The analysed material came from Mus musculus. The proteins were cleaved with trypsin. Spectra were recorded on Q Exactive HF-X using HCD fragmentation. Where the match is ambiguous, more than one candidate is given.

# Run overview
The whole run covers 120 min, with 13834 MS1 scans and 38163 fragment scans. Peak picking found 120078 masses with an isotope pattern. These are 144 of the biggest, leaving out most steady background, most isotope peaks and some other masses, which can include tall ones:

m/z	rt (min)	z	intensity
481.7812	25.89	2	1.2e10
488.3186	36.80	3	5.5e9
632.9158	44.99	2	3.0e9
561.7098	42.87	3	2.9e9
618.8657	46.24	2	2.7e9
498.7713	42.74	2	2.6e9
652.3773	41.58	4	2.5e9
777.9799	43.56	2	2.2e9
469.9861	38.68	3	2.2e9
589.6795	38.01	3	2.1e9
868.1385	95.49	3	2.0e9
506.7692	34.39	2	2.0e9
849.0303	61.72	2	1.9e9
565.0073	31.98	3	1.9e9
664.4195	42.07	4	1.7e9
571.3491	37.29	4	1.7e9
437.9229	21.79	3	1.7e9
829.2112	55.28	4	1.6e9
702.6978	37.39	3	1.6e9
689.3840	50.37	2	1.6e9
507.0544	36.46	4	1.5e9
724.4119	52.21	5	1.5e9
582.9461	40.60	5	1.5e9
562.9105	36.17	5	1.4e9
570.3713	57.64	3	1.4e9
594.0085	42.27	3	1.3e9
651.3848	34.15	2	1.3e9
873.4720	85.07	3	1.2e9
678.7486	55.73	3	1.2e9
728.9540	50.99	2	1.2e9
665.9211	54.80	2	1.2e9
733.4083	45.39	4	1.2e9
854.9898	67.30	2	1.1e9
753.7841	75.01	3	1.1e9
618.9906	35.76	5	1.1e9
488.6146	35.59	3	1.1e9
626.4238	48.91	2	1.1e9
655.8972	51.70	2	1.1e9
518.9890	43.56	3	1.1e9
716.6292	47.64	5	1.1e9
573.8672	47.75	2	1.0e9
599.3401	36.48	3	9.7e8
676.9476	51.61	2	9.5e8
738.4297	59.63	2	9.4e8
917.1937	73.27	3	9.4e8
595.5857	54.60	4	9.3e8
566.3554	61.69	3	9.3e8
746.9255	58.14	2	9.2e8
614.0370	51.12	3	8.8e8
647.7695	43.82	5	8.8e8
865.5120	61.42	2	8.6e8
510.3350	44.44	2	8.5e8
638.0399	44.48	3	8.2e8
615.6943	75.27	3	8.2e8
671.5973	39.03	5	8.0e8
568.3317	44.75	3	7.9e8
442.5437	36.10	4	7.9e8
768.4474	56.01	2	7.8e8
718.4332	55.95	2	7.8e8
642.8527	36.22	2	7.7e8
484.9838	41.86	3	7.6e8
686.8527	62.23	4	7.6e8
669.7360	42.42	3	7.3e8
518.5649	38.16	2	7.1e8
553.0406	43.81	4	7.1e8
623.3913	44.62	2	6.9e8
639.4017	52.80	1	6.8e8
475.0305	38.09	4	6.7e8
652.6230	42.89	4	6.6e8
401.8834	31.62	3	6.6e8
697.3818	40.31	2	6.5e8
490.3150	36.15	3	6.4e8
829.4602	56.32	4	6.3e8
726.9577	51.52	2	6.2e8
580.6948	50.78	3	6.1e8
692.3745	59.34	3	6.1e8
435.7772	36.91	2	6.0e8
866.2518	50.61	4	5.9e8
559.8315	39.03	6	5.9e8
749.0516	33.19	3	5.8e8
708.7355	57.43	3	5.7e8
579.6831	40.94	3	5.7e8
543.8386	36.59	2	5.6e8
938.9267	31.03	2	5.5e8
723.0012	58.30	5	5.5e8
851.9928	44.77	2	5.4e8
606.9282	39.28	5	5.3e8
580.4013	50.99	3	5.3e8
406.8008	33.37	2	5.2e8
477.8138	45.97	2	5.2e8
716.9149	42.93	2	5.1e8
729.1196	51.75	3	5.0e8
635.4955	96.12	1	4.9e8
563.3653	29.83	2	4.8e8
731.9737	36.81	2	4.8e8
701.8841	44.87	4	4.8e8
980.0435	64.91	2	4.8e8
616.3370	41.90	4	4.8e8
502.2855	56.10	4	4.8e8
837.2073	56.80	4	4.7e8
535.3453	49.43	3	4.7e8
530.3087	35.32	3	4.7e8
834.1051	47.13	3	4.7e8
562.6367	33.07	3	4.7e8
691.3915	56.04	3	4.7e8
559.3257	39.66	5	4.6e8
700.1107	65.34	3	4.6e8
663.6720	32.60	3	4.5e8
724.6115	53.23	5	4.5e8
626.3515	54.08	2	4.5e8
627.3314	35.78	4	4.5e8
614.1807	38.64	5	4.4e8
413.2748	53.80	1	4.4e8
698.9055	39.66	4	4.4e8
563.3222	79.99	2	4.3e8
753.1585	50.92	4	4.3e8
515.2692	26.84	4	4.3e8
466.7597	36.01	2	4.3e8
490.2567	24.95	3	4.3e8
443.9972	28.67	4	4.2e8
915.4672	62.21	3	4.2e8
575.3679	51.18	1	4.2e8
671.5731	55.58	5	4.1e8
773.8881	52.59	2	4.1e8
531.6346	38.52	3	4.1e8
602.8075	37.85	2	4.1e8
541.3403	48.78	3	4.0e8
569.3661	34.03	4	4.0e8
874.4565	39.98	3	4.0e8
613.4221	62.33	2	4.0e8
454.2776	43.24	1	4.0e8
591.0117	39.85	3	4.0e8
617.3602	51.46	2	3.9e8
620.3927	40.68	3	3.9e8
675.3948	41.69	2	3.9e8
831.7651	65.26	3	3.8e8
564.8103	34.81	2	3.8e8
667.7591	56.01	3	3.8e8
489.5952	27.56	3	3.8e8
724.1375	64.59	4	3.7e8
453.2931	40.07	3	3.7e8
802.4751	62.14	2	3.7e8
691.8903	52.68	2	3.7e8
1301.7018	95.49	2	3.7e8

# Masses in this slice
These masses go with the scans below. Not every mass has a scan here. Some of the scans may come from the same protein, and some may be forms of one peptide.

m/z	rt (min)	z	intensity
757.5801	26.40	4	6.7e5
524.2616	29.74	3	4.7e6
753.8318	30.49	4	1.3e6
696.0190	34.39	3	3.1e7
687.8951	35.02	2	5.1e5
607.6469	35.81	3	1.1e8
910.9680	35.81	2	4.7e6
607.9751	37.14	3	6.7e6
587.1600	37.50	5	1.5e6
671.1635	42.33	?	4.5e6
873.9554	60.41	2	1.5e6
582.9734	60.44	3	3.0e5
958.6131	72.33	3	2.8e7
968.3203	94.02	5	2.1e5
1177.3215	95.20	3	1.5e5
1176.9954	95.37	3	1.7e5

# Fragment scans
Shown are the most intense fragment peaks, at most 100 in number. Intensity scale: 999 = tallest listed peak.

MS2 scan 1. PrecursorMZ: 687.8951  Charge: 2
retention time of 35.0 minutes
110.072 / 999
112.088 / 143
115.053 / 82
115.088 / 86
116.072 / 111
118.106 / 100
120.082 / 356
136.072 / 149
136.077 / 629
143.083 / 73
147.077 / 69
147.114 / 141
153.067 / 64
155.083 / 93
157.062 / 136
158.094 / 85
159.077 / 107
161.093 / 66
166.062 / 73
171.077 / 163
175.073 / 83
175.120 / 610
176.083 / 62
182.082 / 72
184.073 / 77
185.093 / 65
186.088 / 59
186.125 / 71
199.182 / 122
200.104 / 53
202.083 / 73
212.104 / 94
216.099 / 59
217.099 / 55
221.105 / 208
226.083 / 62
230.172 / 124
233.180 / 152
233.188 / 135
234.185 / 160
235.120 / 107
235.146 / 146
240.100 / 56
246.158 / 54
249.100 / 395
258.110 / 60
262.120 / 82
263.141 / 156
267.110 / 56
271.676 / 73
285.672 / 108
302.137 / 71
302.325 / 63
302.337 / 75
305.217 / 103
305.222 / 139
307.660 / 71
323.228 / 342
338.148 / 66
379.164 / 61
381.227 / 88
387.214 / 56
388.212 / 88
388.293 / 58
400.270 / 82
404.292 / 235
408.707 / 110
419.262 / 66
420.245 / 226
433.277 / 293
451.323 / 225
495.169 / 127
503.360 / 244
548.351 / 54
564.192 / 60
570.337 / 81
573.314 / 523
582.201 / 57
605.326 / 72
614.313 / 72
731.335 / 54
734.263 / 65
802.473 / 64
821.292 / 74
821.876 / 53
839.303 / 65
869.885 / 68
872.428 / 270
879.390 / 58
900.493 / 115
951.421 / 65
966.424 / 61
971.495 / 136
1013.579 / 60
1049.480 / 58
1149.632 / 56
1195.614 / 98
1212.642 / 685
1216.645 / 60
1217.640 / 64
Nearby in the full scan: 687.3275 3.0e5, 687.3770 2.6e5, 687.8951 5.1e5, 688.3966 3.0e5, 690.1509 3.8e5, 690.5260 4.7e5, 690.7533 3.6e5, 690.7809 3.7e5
Best hit: (tmtpro)-VVPSDAQQAR
Estimated probability: 75%
Source protein: Metabotropic glutamate receptor 5 (Grm5, Q3UVX5), if the peptide is right
Annotation: 112.088 [immonium R-NH3] | 158.094 [y1-NH3+] | 175.120 [y1+] | 246.158 [y2+] | 305.217 [whole tag] | 573.314 [y5+] | 802.473 [b5+] | 872.428 [y8+] | 971.495 [y9+]

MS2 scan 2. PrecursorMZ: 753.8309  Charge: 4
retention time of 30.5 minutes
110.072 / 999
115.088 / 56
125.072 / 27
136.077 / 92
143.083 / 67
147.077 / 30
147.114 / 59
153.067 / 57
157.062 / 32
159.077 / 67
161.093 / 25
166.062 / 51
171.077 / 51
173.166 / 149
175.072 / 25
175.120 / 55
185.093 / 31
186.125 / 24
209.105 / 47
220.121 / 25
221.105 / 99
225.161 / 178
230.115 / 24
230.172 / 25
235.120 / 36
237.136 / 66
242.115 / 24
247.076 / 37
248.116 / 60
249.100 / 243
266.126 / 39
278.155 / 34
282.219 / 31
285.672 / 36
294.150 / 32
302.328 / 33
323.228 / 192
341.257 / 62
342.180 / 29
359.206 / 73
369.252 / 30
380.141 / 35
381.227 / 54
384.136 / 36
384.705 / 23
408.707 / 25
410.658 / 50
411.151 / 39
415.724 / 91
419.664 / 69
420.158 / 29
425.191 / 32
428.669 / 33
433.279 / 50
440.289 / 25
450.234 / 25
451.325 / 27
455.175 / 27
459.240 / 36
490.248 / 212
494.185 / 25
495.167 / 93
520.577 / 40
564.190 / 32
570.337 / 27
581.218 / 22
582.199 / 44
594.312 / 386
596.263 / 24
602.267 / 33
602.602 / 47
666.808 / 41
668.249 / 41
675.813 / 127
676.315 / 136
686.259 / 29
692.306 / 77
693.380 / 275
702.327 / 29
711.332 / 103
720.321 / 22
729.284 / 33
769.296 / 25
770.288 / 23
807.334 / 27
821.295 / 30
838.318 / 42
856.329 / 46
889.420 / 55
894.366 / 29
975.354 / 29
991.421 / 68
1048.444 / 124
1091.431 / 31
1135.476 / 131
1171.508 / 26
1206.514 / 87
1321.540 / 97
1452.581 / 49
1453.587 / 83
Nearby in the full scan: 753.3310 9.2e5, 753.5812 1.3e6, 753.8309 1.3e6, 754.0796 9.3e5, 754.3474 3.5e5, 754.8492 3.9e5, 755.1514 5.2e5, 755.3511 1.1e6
Best hit: (tmtpro)-SSDVHSSGSSDAHMDASGPSDSDMPSR as its M+2 isotope
Estimated probability: 99%
Source protein: U2 snRNP-associated SURP motif-containing protein (U2surp, Q6NV83)
Annotation: 110.072 [immonium H] | 147.077 [int SS-CO] | 157.062 [int SS-H2O] | 159.077 [int AS] | 175.072 [int SS] | 175.120 [y1+] | 185.093 [int PS] | 209.105 [int AH] | 237.136 [int VH] | 242.115 [int SGP] | 247.076 [int MD] | 342.180 [y3-NH3+] | 359.206 [y3+] | 384.136 [int HMD] | 415.724 [b5++] | 450.234 [b6-H2O++] | 455.175 [int DAHM] | 459.240 [b6++] | 490.248 [y4+] | 594.312 [b3+] | 602.267 [b15+++] | 602.602 [b15+++ isotope] | 666.808 [b11-H2O++] | 675.813 [b11++] | 676.315 [b11++ isotope] | 692.306 [y6+] | 693.380 [b4+] | 702.327 [b12-H2O++] | 711.332 [b12++] | 807.334 [y7+] | 894.366 [y8+] | 991.421 [y9+] | 1048.444 [y10+] | 1135.476 [y11+] | 1206.514 [y12+] | 1321.540 [y13+] | 1452.581 [y14+] | 1453.587 [y14+ isotope]

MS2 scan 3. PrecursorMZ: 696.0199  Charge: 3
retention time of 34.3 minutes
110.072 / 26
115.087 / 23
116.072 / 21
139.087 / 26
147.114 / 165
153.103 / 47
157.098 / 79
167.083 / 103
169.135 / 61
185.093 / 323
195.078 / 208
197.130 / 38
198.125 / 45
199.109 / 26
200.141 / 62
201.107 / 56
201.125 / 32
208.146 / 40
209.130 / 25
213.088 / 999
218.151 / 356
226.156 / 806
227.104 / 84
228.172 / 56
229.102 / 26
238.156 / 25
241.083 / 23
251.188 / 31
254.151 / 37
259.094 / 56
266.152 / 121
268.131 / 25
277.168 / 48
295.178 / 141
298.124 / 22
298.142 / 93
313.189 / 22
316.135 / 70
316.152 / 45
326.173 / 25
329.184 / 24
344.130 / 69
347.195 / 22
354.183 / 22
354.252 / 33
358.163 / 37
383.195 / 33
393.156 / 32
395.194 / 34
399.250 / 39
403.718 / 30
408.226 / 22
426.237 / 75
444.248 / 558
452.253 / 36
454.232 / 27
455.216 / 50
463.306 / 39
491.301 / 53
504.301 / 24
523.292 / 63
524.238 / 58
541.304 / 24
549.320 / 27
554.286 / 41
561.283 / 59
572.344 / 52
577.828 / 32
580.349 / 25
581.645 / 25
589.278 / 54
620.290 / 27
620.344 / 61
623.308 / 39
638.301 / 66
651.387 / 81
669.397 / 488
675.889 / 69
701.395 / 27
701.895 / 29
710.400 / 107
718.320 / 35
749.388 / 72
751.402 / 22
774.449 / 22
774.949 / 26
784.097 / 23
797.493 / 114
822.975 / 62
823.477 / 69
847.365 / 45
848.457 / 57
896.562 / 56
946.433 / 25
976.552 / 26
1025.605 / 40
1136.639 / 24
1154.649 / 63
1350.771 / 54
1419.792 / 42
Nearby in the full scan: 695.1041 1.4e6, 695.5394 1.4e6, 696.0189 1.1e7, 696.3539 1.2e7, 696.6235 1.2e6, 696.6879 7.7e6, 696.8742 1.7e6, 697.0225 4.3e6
Best hit: not identified

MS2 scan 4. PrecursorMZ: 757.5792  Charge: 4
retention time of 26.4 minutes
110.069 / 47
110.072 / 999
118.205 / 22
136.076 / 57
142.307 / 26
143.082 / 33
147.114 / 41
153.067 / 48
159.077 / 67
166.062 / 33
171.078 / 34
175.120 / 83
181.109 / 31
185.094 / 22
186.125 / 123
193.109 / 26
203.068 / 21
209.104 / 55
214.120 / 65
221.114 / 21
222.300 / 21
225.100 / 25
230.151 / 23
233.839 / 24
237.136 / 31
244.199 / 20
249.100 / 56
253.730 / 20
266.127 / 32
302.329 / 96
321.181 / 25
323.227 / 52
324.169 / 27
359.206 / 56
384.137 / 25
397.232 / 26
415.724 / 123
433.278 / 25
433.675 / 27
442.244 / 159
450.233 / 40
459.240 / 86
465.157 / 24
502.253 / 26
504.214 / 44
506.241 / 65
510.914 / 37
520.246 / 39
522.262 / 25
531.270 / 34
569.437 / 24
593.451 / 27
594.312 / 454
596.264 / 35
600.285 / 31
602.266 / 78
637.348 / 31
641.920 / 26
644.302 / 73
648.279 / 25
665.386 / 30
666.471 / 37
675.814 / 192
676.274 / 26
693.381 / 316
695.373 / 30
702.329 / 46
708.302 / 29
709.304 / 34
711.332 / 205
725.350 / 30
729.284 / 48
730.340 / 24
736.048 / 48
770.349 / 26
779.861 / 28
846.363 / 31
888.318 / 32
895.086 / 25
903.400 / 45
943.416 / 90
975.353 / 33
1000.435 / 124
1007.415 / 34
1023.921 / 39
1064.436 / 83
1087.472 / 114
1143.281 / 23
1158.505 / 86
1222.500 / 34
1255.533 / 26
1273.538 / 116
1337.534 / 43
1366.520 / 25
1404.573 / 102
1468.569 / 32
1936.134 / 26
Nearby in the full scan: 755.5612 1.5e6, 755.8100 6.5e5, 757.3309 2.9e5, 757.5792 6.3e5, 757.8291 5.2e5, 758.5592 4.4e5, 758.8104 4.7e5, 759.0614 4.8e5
Best hit: (tmtpro)-SSDVHSSGSSDAHMDASGPSDSDM(ox)PSR as its M+1 isotope
Estimated probability: 99%
Source protein: U2 snRNP-associated SURP motif-containing protein (U2surp, Q6NV83)
Annotation: 110.072 [immonium H] | 159.077 [int AS] | 175.120 [y1+] | 181.109 [int AH-CO] | 185.094 [int PS] | 203.068 [int SD] | 209.104 [int AH] | 225.100 [int HS] | 237.136 [int VH] | 324.169 [int VHS] | 359.206 [y3+] | 384.137 [int HMD] | 415.724 [b5++] | 442.244 [y4-CH4SO+] | 450.233 [b6-H2O++] | 459.240 [b6++] | 504.214 [y9++] | 506.241 [y4+] | 520.246 [b13+++] | 522.262 [b8-H2O++] | 531.270 [b8++] | 594.312 [b3+] | 602.266 [b15+++] | 644.302 [y6-CH4SO+] | 665.386 [a4+] | 675.814 [b11++] | 693.381 [b4+] | 702.329 [b12-H2O++] | 708.302 [y6+] | 709.304 [y6+ isotope] | 711.332 [b12++] | 779.861 [b13++] | 846.363 [y8-CH4SO+] | 943.416 [y9-CH4SO+] | 1000.435 [y10-CH4SO+] | 1007.415 [y9+] | 1064.436 [y10+] | 1087.472 [y11-CH4SO+] | 1158.505 [y12-CH4SO+] | 1222.500 [y12+] | 1273.538 [y13-CH4SO+] | 1337.534 [y13+] | 1404.573 [y14-CH4SO+] | 1468.569 [y14+]

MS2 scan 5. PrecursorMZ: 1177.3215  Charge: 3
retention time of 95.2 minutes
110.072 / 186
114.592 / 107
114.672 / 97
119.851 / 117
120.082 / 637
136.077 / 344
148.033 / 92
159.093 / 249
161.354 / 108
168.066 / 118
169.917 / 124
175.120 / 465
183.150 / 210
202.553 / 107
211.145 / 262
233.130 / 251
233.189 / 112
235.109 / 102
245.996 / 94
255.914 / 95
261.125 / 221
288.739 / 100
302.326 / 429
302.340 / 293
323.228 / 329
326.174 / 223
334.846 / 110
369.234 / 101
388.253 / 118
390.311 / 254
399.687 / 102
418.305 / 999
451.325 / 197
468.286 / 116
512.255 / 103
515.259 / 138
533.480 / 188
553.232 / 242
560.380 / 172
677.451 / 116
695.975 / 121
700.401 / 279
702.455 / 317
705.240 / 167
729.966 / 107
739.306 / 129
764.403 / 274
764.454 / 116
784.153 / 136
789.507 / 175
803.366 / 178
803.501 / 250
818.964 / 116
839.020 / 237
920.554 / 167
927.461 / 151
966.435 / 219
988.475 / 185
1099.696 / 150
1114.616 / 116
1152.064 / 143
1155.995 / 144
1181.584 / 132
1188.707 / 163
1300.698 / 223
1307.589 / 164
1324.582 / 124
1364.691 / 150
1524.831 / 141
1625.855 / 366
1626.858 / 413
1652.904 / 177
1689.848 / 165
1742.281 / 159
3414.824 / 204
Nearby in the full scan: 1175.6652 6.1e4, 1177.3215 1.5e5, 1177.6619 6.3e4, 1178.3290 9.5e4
Best hit: (tmtpro)-IPTAK(tmtpro)PELFAYPLDWSIVDSILM(ox)ER as its M+1 isotope
Estimated probability: 90%
Source protein: RNA-binding protein 25 (Rbm25, B2RY56)
Annotation: 120.082 [immonium F] | 136.077 [immonium Y] | 159.093 [immonium W] | 175.120 [y1+] | 326.174 [int PLD] | 418.305 [b1+] | 512.255 [int PLDW] | 560.380 [b5++] | 700.401 [y6-CH4SO+] | 702.455 [int PTAK(tmtpro)] | 729.966 [b8++] | 764.403 [y6+] | 803.501 [b9++] | 839.020 [b10++] | 920.554 [b11++] | 1114.616 [y10-CH4SO+] | 1300.698 [y11-CH4SO+] | 1364.691 [y11+] | 1625.855 [y14-CH4SO+] | 1626.858 [y14-CH4SO+ isotope] | 1689.848 [y14+]

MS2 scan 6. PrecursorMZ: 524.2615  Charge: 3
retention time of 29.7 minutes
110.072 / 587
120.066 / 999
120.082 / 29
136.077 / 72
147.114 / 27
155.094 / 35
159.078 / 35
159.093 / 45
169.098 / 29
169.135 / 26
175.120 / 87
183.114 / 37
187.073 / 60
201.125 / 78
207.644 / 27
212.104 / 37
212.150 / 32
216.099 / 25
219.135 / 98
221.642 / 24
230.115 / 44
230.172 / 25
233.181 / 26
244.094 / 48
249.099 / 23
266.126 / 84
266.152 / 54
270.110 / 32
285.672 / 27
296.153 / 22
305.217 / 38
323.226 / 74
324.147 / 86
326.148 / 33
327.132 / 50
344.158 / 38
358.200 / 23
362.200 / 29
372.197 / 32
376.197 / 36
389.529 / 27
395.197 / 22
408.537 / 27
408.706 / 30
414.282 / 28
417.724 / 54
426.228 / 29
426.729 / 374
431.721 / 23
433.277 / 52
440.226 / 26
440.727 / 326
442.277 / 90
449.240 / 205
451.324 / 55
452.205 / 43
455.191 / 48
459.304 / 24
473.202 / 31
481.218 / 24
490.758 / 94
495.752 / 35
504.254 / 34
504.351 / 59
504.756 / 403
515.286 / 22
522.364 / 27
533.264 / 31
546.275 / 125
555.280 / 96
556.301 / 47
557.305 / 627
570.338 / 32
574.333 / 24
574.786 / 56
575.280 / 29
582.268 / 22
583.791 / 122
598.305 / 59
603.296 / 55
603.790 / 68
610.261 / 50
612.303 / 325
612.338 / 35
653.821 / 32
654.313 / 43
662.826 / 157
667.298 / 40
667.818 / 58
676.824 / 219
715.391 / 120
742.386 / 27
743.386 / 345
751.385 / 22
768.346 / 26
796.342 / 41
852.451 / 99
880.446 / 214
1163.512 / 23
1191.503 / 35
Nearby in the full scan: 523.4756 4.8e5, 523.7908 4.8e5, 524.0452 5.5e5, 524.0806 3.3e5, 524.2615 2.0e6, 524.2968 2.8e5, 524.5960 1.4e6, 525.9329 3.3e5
Best hit: (tmtpro)-HDWHQTGGEVT
Estimated probability: 99%
Source protein: Cysteine and histidine-rich domain-containing protein 1 (Chordc1, Q9D1P4)
Annotation: 110.072 [immonium H] | 120.066 [y1+] | 159.078 [int TG] | 159.093 [immonium W] | 187.073 [int GE] | 201.125 [y2-H2O+] | 212.104 [int QT-H2O] | 216.099 [int TGG] | 219.135 [y2+] | 221.642 [b1++] | 230.115 [int QT] | 244.094 [int GGE] | 266.126 [int HQ] | 296.153 [int WH-CO] | 305.217 [whole tag] | 324.147 [int WH] | 344.158 [int QTGG] | 372.197 [b3++] | 414.282 [a1+] | 431.721 [b4-H2O++] | 440.727 [b4++] | 442.277 [b1+] | 452.205 [int WHQ] | 495.752 [b5-H2O++] | 504.756 [b5++] | 546.275 [b6-H2O++] | 555.280 [b6++] | 557.305 [b2+] | 574.786 [b7-H2O++] | 575.280 [b7-NH3++] | 583.791 [b7++] | 603.296 [b8-H2O++] | 603.790 [b8-NH3++] | 612.303 [b8++] | 667.818 [b9-H2O++] | 676.824 [b9++] | 715.391 [a3+] | 743.386 [b3+] | 852.451 [a4+] | 880.446 [b4+]

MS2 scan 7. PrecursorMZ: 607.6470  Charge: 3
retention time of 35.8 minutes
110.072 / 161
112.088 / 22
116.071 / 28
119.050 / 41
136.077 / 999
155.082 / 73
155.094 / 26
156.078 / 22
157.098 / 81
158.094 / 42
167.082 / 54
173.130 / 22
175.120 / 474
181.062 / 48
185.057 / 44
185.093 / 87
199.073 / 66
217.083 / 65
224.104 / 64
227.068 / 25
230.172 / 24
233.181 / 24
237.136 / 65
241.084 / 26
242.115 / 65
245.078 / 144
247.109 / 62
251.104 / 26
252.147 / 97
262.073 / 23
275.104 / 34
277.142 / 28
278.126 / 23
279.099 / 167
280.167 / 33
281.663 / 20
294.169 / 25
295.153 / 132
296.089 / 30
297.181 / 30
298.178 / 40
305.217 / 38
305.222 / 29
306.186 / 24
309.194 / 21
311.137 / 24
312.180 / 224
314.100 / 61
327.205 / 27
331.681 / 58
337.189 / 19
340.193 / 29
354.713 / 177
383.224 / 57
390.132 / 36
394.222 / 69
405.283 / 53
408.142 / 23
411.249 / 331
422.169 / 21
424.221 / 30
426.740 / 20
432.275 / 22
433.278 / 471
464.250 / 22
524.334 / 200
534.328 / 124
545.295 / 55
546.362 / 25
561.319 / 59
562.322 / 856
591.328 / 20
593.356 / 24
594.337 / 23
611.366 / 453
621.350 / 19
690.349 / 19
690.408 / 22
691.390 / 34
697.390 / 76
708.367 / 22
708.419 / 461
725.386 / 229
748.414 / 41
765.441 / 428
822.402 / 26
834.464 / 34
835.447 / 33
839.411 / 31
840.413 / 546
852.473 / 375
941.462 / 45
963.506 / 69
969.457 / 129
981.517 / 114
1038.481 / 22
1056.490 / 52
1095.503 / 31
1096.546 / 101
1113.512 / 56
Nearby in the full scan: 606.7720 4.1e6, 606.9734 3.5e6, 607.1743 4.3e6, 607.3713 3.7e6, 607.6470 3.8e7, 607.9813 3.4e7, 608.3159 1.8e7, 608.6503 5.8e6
Best hit: (tmtpro)-QEYDESGPSIVHR
Estimated probability: 99%
Source protein: Actin, cytoplasmic 2 (Actg1, P63260) (or a close relative)
Annotation: 110.072 [immonium H] | 112.088 [immonium R-NH3] | 136.077 [immonium Y] | 155.082 [int GP] | 157.098 [int PS-CO] | 158.094 [y1-NH3+] | 167.082 [int PS-H2O] | 175.120 [y1+] | 185.093 [int PS] | 199.073 [int ES-H2O] | 217.083 [int ES] | 224.104 [int SGP-H2O] | 227.068 [int DE-H2O] | 237.136 [int VH] | 242.115 [int SGP] | 245.078 [int DE] | 251.104 [int YD-CO] | 279.099 [int YD] | 280.167 [int PSI-H2O] | 294.169 [y2-H2O+] | 295.153 [y2-NH3+] | 297.181 [y5-H2O++] | 298.178 [int PSI] | 305.217 [whole tag] | 306.186 [y5++] | 312.180 [y2+] | 354.713 [y6++] | 383.224 [y7++] | 390.132 [int EYD-H2O] | 394.222 [y3-NH3+] | 405.283 [a1+] | 408.142 [int EYD] | 411.249 [y3+] | 426.740 [y8++] | 433.278 [b1+] | 524.334 [y4+] | 534.328 [a2+] | 545.295 [b2-NH3+] | 562.322 [b2+] | 593.356 [y5-H2O+] | 594.337 [y5-NH3+] | 611.366 [y5+] | 690.408 [y6-H2O+] | 691.390 [y6-NH3+] | 697.390 [a3+] | 708.419 [y6+] | 725.386 [b3+] | 748.414 [y7-NH3+] | 765.441 [y7+] | 822.402 [b4-H2O+] | 834.464 [y8-H2O+] | 835.447 [y8-NH3+] | 840.413 [b4+] | 852.473 [y8+] | 941.462 [a5+] | 963.506 [y9-H2O+] | 969.457 [b5+] | 981.517 [y9+] | 1038.481 [b6-H2O+] | 1056.490 [b6+] | 1095.503 [b7-H2O+] | 1096.546 [y10+] | 1113.512 [b7+]

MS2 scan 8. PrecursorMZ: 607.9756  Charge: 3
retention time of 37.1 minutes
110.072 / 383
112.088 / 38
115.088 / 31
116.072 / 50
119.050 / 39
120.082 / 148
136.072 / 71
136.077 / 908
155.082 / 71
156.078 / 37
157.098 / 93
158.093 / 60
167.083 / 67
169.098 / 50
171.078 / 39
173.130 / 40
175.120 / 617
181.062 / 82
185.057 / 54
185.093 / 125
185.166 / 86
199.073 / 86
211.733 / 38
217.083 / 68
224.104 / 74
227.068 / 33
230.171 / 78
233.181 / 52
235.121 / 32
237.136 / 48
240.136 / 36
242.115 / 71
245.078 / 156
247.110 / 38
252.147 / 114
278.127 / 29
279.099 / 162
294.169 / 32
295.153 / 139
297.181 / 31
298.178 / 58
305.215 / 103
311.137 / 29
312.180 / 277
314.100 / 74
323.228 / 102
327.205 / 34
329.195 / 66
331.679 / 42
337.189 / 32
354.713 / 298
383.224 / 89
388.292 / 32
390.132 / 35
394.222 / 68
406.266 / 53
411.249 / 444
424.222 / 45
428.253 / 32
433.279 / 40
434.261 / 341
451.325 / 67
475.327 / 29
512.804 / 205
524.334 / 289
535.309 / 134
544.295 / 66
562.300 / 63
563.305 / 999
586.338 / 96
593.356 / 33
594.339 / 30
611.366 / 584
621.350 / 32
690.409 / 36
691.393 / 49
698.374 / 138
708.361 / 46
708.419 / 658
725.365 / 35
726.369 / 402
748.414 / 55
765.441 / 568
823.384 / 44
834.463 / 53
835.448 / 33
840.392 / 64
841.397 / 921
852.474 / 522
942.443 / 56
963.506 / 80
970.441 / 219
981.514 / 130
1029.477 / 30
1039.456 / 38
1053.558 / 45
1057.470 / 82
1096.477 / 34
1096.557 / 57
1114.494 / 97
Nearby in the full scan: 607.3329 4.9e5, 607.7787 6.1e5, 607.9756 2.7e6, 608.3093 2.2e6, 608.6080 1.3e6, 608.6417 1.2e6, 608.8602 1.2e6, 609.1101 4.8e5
Compared with scan 7, this peptide measures about 0.99 Da heavier. Shared peaks include scan 7's y4+, y5+, y6+, y6++, y7+, y7++, y8+ and y9+. Moved by the same mass: scan 7's b1+ to 434.261, b2+ to 563.305, b3+ to 726.369, b4+ to 841.397, b5+ to 970.441.
Best hit: (tmtpro)-Q(deam)EYDESGPSIVHR
Estimated probability: 98%
Source protein: Actin, cytoplasmic 2 (Actg1, P63260) (or a close relative)
Annotation: 110.072 [immonium H] | 112.088 [immonium R-NH3] | 136.077 [immonium Y] | 155.082 [int GP] | 157.098 [int PS-CO] | 158.093 [y1-NH3+] | 167.083 [int PS-H2O] | 175.120 [y1+] | 185.093 [int PS] | 199.073 [int ES-H2O] | 217.083 [int ES] | 224.104 [int SGP-H2O] | 227.068 [int DE-H2O] | 237.136 [int VH] | 242.115 [int SGP] | 245.078 [int DE] | 279.099 [int YD] | 294.169 [y2-H2O+] | 295.153 [y2-NH3+] | 297.181 [y5-H2O++] | 298.178 [int PSI] | 305.215 [whole tag] | 312.180 [y2+] | 354.713 [y6++] | 383.224 [y7++] | 394.222 [y3-NH3+] | 406.266 [a1+] | 411.249 [y3+] | 434.261 [b1+] | 524.334 [y4+] | 535.309 [a2+] | 563.305 [b2+] | 593.356 [y5-H2O+] | 594.339 [y5-NH3+] | 611.366 [y5+] | 690.409 [y6-H2O+] | 691.393 [y6-NH3+] | 698.374 [a3+] | 708.361 [b3-H2O+] | 708.419 [y6+] | 726.369 [b3+] | 748.414 [y7-NH3+] | 765.441 [y7+] | 823.384 [b4-H2O+] | 834.463 [y8-H2O+] | 835.448 [y8-NH3+] | 841.397 [b4+] | 852.474 [y8+] | 942.443 [a5+] | 963.506 [y9-H2O+] | 970.441 [b5+] | 981.514 [y9+] | 1029.477 [a6+] | 1039.456 [b6-H2O+] | 1057.470 [b6+] | 1096.477 [b7-H2O+] | 1114.494 [b7+]

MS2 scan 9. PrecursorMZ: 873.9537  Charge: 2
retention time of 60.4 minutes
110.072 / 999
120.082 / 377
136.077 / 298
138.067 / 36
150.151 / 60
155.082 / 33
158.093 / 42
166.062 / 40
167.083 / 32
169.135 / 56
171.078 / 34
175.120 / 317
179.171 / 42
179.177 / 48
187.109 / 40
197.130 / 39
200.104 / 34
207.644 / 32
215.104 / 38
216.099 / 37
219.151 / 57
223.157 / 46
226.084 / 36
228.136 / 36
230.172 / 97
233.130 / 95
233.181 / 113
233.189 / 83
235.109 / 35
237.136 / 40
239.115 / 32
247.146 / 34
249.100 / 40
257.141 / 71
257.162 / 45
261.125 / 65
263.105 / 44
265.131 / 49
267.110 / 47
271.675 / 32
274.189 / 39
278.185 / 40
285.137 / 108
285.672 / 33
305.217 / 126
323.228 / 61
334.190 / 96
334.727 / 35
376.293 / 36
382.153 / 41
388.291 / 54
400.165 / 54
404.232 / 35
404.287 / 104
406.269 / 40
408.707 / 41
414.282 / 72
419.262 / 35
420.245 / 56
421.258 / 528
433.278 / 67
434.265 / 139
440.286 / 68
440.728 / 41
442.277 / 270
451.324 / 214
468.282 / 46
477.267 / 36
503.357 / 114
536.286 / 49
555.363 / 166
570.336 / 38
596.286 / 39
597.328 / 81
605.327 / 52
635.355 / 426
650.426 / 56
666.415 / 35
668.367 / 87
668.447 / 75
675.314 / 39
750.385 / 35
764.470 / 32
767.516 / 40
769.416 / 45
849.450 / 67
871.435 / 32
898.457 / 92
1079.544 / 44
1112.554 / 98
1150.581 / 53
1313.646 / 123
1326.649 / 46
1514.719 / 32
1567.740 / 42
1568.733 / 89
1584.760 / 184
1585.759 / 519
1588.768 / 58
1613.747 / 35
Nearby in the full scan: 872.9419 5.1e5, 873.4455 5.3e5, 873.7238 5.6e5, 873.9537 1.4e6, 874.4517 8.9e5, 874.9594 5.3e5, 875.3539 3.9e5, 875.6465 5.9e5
Best hit: (tmtpro)-EYATEVDVDFVR
Estimated probability: 99%
Source protein: AP-2 complex subunit beta (Ap2b1, Q9DBG3) (or a close relative)
Annotation: 120.082 [immonium F] | 136.077 [immonium Y] | 158.093 [y1-NH3+] | 175.120 [y1+] | 257.162 [y2-NH3+] | 274.189 [y2+] | 305.217 [whole tag] | 404.232 [y3-NH3+] | 406.269 [a1+] | 421.258 [y3+] | 434.265 [b1+] | 536.286 [y4+] | 597.328 [b2+] | 635.355 [y5+] | 668.367 [b3+] | 750.385 [y6+] | 769.416 [b4+] | 849.450 [y7+] | 898.457 [b5+] | 1079.544 [y9+] | 1112.554 [b7+] | 1150.581 [y10+] | 1313.646 [y11+] | 1326.649 [b9+]

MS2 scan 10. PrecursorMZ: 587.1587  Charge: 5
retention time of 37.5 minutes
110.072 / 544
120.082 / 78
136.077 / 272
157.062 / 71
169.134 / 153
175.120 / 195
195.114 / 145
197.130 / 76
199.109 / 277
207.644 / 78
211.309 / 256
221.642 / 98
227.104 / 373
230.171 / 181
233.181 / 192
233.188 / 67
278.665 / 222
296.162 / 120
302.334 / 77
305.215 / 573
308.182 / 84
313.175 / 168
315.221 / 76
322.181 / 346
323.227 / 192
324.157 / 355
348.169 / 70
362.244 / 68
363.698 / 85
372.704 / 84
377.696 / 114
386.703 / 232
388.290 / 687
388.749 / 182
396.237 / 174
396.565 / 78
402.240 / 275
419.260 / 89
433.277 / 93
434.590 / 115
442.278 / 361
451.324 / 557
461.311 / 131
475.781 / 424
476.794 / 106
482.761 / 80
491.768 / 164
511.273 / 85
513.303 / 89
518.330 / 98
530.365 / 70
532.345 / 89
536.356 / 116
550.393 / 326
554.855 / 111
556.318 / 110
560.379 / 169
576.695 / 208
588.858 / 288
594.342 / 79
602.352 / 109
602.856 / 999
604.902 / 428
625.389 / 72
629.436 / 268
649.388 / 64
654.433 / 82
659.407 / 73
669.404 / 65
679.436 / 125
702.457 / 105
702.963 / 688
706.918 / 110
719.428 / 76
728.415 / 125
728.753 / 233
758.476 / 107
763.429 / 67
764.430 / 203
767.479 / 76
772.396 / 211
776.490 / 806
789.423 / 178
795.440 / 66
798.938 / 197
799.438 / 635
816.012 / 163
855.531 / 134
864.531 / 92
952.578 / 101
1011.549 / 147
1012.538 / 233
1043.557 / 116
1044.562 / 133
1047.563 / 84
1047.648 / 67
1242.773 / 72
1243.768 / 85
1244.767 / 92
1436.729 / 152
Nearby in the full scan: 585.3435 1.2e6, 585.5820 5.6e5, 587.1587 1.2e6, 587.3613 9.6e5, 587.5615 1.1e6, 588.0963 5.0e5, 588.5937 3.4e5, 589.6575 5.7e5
Best hit: (tmtpro)-HNSEK(tmtpro)PPEPVK(tmtpro)PEVK(tmtpro)
Estimated probability: 99%
Source protein: Cysteine and histidine-rich domain-containing protein 1 (Chordc1, Q9D1P4)
Annotation: 110.072 [immonium H] | 169.134 [int PV-CO] | 195.114 [int PP] | 197.130 [int PV] | 199.109 [int PE-CO] | 221.642 [b1++] | 227.104 [int PE] | 278.665 [b2++] | 305.215 [whole tag] | 313.175 [b3-H2O++] | 322.181 [b3++] | 324.157 [int PPE] | 377.696 [b4-H2O++] | 386.703 [b4++] | 388.749 [y4++] | 402.240 [b5+++] | 434.590 [b6+++] | 442.278 [b1+] | 451.324 [y1+] | 530.365 [int K(tmtpro)P] | 550.393 [y2+] | 556.318 [b2+] | 576.695 [y10+++] | 594.342 [b5-NH3++] | 602.856 [b5++] | 604.902 [y5++] | 629.436 [int PVK(tmtpro)] | 649.388 [int SEK(tmtpro)] | 654.433 [y6++] | 659.407 [int EK(tmtpro)P] | 679.436 [y3+] | 702.963 [y7++] | 719.428 [b11+++] | 758.476 [y4-H2O+] | 763.429 [int NSEK(tmtpro)] | 764.430 [b8++] | 767.479 [y8++] | 772.396 [b4+] | 776.490 [y4+] | 816.012 [y9++] | 855.531 [y10-H2O++] | 864.531 [y10++]

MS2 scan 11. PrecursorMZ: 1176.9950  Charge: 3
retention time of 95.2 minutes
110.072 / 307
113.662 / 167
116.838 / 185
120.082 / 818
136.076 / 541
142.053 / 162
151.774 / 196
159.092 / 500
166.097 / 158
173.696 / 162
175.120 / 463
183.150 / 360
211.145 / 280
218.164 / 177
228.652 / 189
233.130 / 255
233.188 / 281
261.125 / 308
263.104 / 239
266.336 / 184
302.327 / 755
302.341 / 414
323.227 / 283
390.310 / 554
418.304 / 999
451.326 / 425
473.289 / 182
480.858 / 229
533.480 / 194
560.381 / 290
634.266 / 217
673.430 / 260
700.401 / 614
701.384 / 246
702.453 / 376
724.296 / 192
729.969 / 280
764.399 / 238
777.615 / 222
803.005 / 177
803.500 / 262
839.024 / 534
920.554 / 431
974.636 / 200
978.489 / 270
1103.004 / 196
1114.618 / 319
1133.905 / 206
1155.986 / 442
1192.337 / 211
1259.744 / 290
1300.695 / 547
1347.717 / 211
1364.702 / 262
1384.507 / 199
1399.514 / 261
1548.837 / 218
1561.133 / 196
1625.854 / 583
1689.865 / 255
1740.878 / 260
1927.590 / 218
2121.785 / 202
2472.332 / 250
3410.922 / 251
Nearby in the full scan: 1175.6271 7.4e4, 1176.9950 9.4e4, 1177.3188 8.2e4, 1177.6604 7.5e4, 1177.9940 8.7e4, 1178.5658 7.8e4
Best hit: (tmtpro)-IPTAK(tmtpro)PELFAYPLDWSIVDSILM(ox)ER
Estimated probability: 90%
Source protein: RNA-binding protein 25 (Rbm25, B2RY56)
Annotation: 120.082 [immonium F] | 136.076 [immonium Y] | 159.092 [immonium W] | 175.120 [y1+] | 390.310 [a1+] | 418.304 [b1+] | 560.381 [b5++] | 673.430 [b7++] | 700.401 [y6-CH4SO+] | 702.453 [int PTAK(tmtpro)] | 729.969 [b8++] | 764.399 [y6+] | 803.500 [b9++] | 839.024 [b10++] | 920.554 [b11++] | 978.489 [y8+] | 1114.618 [y10-CH4SO+] | 1300.695 [y11-CH4SO+] | 1364.702 [y11+] | 1689.865 [y14+]

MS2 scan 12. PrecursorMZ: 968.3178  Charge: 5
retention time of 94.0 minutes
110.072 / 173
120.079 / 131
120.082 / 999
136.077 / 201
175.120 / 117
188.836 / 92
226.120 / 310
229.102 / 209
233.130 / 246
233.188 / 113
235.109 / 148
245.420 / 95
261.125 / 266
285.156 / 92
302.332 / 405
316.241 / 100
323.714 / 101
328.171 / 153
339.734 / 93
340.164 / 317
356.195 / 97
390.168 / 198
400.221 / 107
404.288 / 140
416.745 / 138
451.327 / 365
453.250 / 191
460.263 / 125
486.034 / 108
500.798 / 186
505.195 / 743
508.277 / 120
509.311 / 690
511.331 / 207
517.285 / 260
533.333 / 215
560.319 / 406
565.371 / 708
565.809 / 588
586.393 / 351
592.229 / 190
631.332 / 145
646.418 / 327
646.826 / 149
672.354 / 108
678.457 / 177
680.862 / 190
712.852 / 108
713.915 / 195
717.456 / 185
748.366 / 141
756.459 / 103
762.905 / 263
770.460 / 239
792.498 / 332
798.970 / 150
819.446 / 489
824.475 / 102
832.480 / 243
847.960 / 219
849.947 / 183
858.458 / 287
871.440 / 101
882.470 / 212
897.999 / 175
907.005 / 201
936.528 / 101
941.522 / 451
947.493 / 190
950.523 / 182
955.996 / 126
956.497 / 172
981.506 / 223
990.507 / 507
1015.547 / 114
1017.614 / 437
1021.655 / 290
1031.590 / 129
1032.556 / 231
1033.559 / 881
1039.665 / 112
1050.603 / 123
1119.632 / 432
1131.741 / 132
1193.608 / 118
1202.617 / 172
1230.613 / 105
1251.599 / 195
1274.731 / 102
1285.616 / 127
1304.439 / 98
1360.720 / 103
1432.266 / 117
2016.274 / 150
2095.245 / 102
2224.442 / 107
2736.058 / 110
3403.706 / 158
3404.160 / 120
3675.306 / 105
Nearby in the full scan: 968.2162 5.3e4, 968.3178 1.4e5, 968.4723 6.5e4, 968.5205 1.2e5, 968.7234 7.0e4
Best hit: (tmtpro)-DLIADSNPMVVANAVAALSEISESHPNSNLLDLN(deam)PQNINK(tmtpro)
Estimated probability: 30%
Other possibilities: (tmtpro)-DLIADSNPMVVANAVAALSEISESHPNSN(deam)LLDLNPQNINK(tmtpro) (20%); (tmtpro)-DLIADSNPMVVANAVAALSEISESHPN(deam)SNLLDLNPQNINK(tmtpro) (20%); (tmtpro)-DLIADSNPMVVANAVAALSEISESHPNSNLLDLNPQNINK(tmtpro) as its M+1 isotope (15%)
Source protein: AP-2 complex subunit beta (Ap2b1, Q9DBG3)
Annotation for the first candidate: 110.072 [immonium H] | 328.171 [int PMV] | 339.734 [y3++] | 340.164 [int PQN] | 356.195 [int QNI] | 451.327 [y1+] | 453.250 [int PQNI] | 500.798 [y6-NH3++] | 509.311 [y6++] | 533.333 [b2+] | 565.371 [y2+] | 646.418 [b3+] | 678.457 [y3+] | 717.456 [b4+] | 792.498 [y4+] | 832.480 [b5+] | 1015.547 [b7-H2O+] | 1017.614 [y6+] | 1033.559 [b7+] | 1360.720 [b10+] | 1432.266 [y23-H2O++]

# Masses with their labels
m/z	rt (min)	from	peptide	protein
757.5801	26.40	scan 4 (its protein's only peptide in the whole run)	(tmtpro)-SSDVHSSGSSDAHMDASGPSDSDM(ox)PSR as its M+1 isotope	U2surp (rests on one peptide)
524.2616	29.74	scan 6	(tmtpro)-HDWHQTGGEVT	Chordc1
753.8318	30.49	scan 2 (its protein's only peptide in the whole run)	(tmtpro)-SSDVHSSGSSDAHMDASGPSDSDMPSR as its M+2 isotope	U2surp (rests on one peptide)
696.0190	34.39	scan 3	unknown	-
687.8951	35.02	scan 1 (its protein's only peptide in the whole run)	(tmtpro)-VVPSDAQQAR (uncertain)	Grm5, if the peptide is right (rests on one peptide)
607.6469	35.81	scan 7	(tmtpro)-QEYDESGPSIVHR	Actg1 (or a close relative)
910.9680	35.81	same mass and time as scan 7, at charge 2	(tmtpro)-QEYDESGPSIVHR	Actg1 (or a close relative)
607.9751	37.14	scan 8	(tmtpro)-Q(deam)EYDESGPSIVHR	Actg1 (or a close relative)
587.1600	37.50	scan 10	(tmtpro)-HNSEK(tmtpro)PPEPVK(tmtpro)PEVK(tmtpro)	Chordc1
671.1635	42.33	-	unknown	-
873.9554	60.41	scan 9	(tmtpro)-EYATEVDVDFVR	Ap2b1 (or a close relative)
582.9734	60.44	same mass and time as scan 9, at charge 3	(tmtpro)-EYATEVDVDFVR	Ap2b1 (or a close relative)
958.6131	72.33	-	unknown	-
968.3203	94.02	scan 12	(tmtpro)-DLIADSNPMVVANAVAALSEISESHPNSNLLDLN(deam)PQNINK(tmtpro) (uncertain)	Ap2b1
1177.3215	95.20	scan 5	(tmtpro)-IPTAK(tmtpro)PELFAYPLDWSIVDSILM(ox)ER as its M+1 isotope	Rbm25
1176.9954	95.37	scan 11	(tmtpro)-IPTAK(tmtpro)PELFAYPLDWSIVDSILM(ox)ER	Rbm25

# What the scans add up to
- Scans 6 and 10: 2 peptides of Cysteine and histidine-rich domain-containing protein 1 (Chordc1, Q9D1P4). These scans cover residues 64-78 and 232-242 of its 331 residues.
- Scans 9 and 12: 2 peptides of AP-2 complex subunit beta (Ap2b1, Q9DBG3). These scans cover residues 167-206 and 360-371 of its 937 residues. 1 of the peptides could also come from a close relative.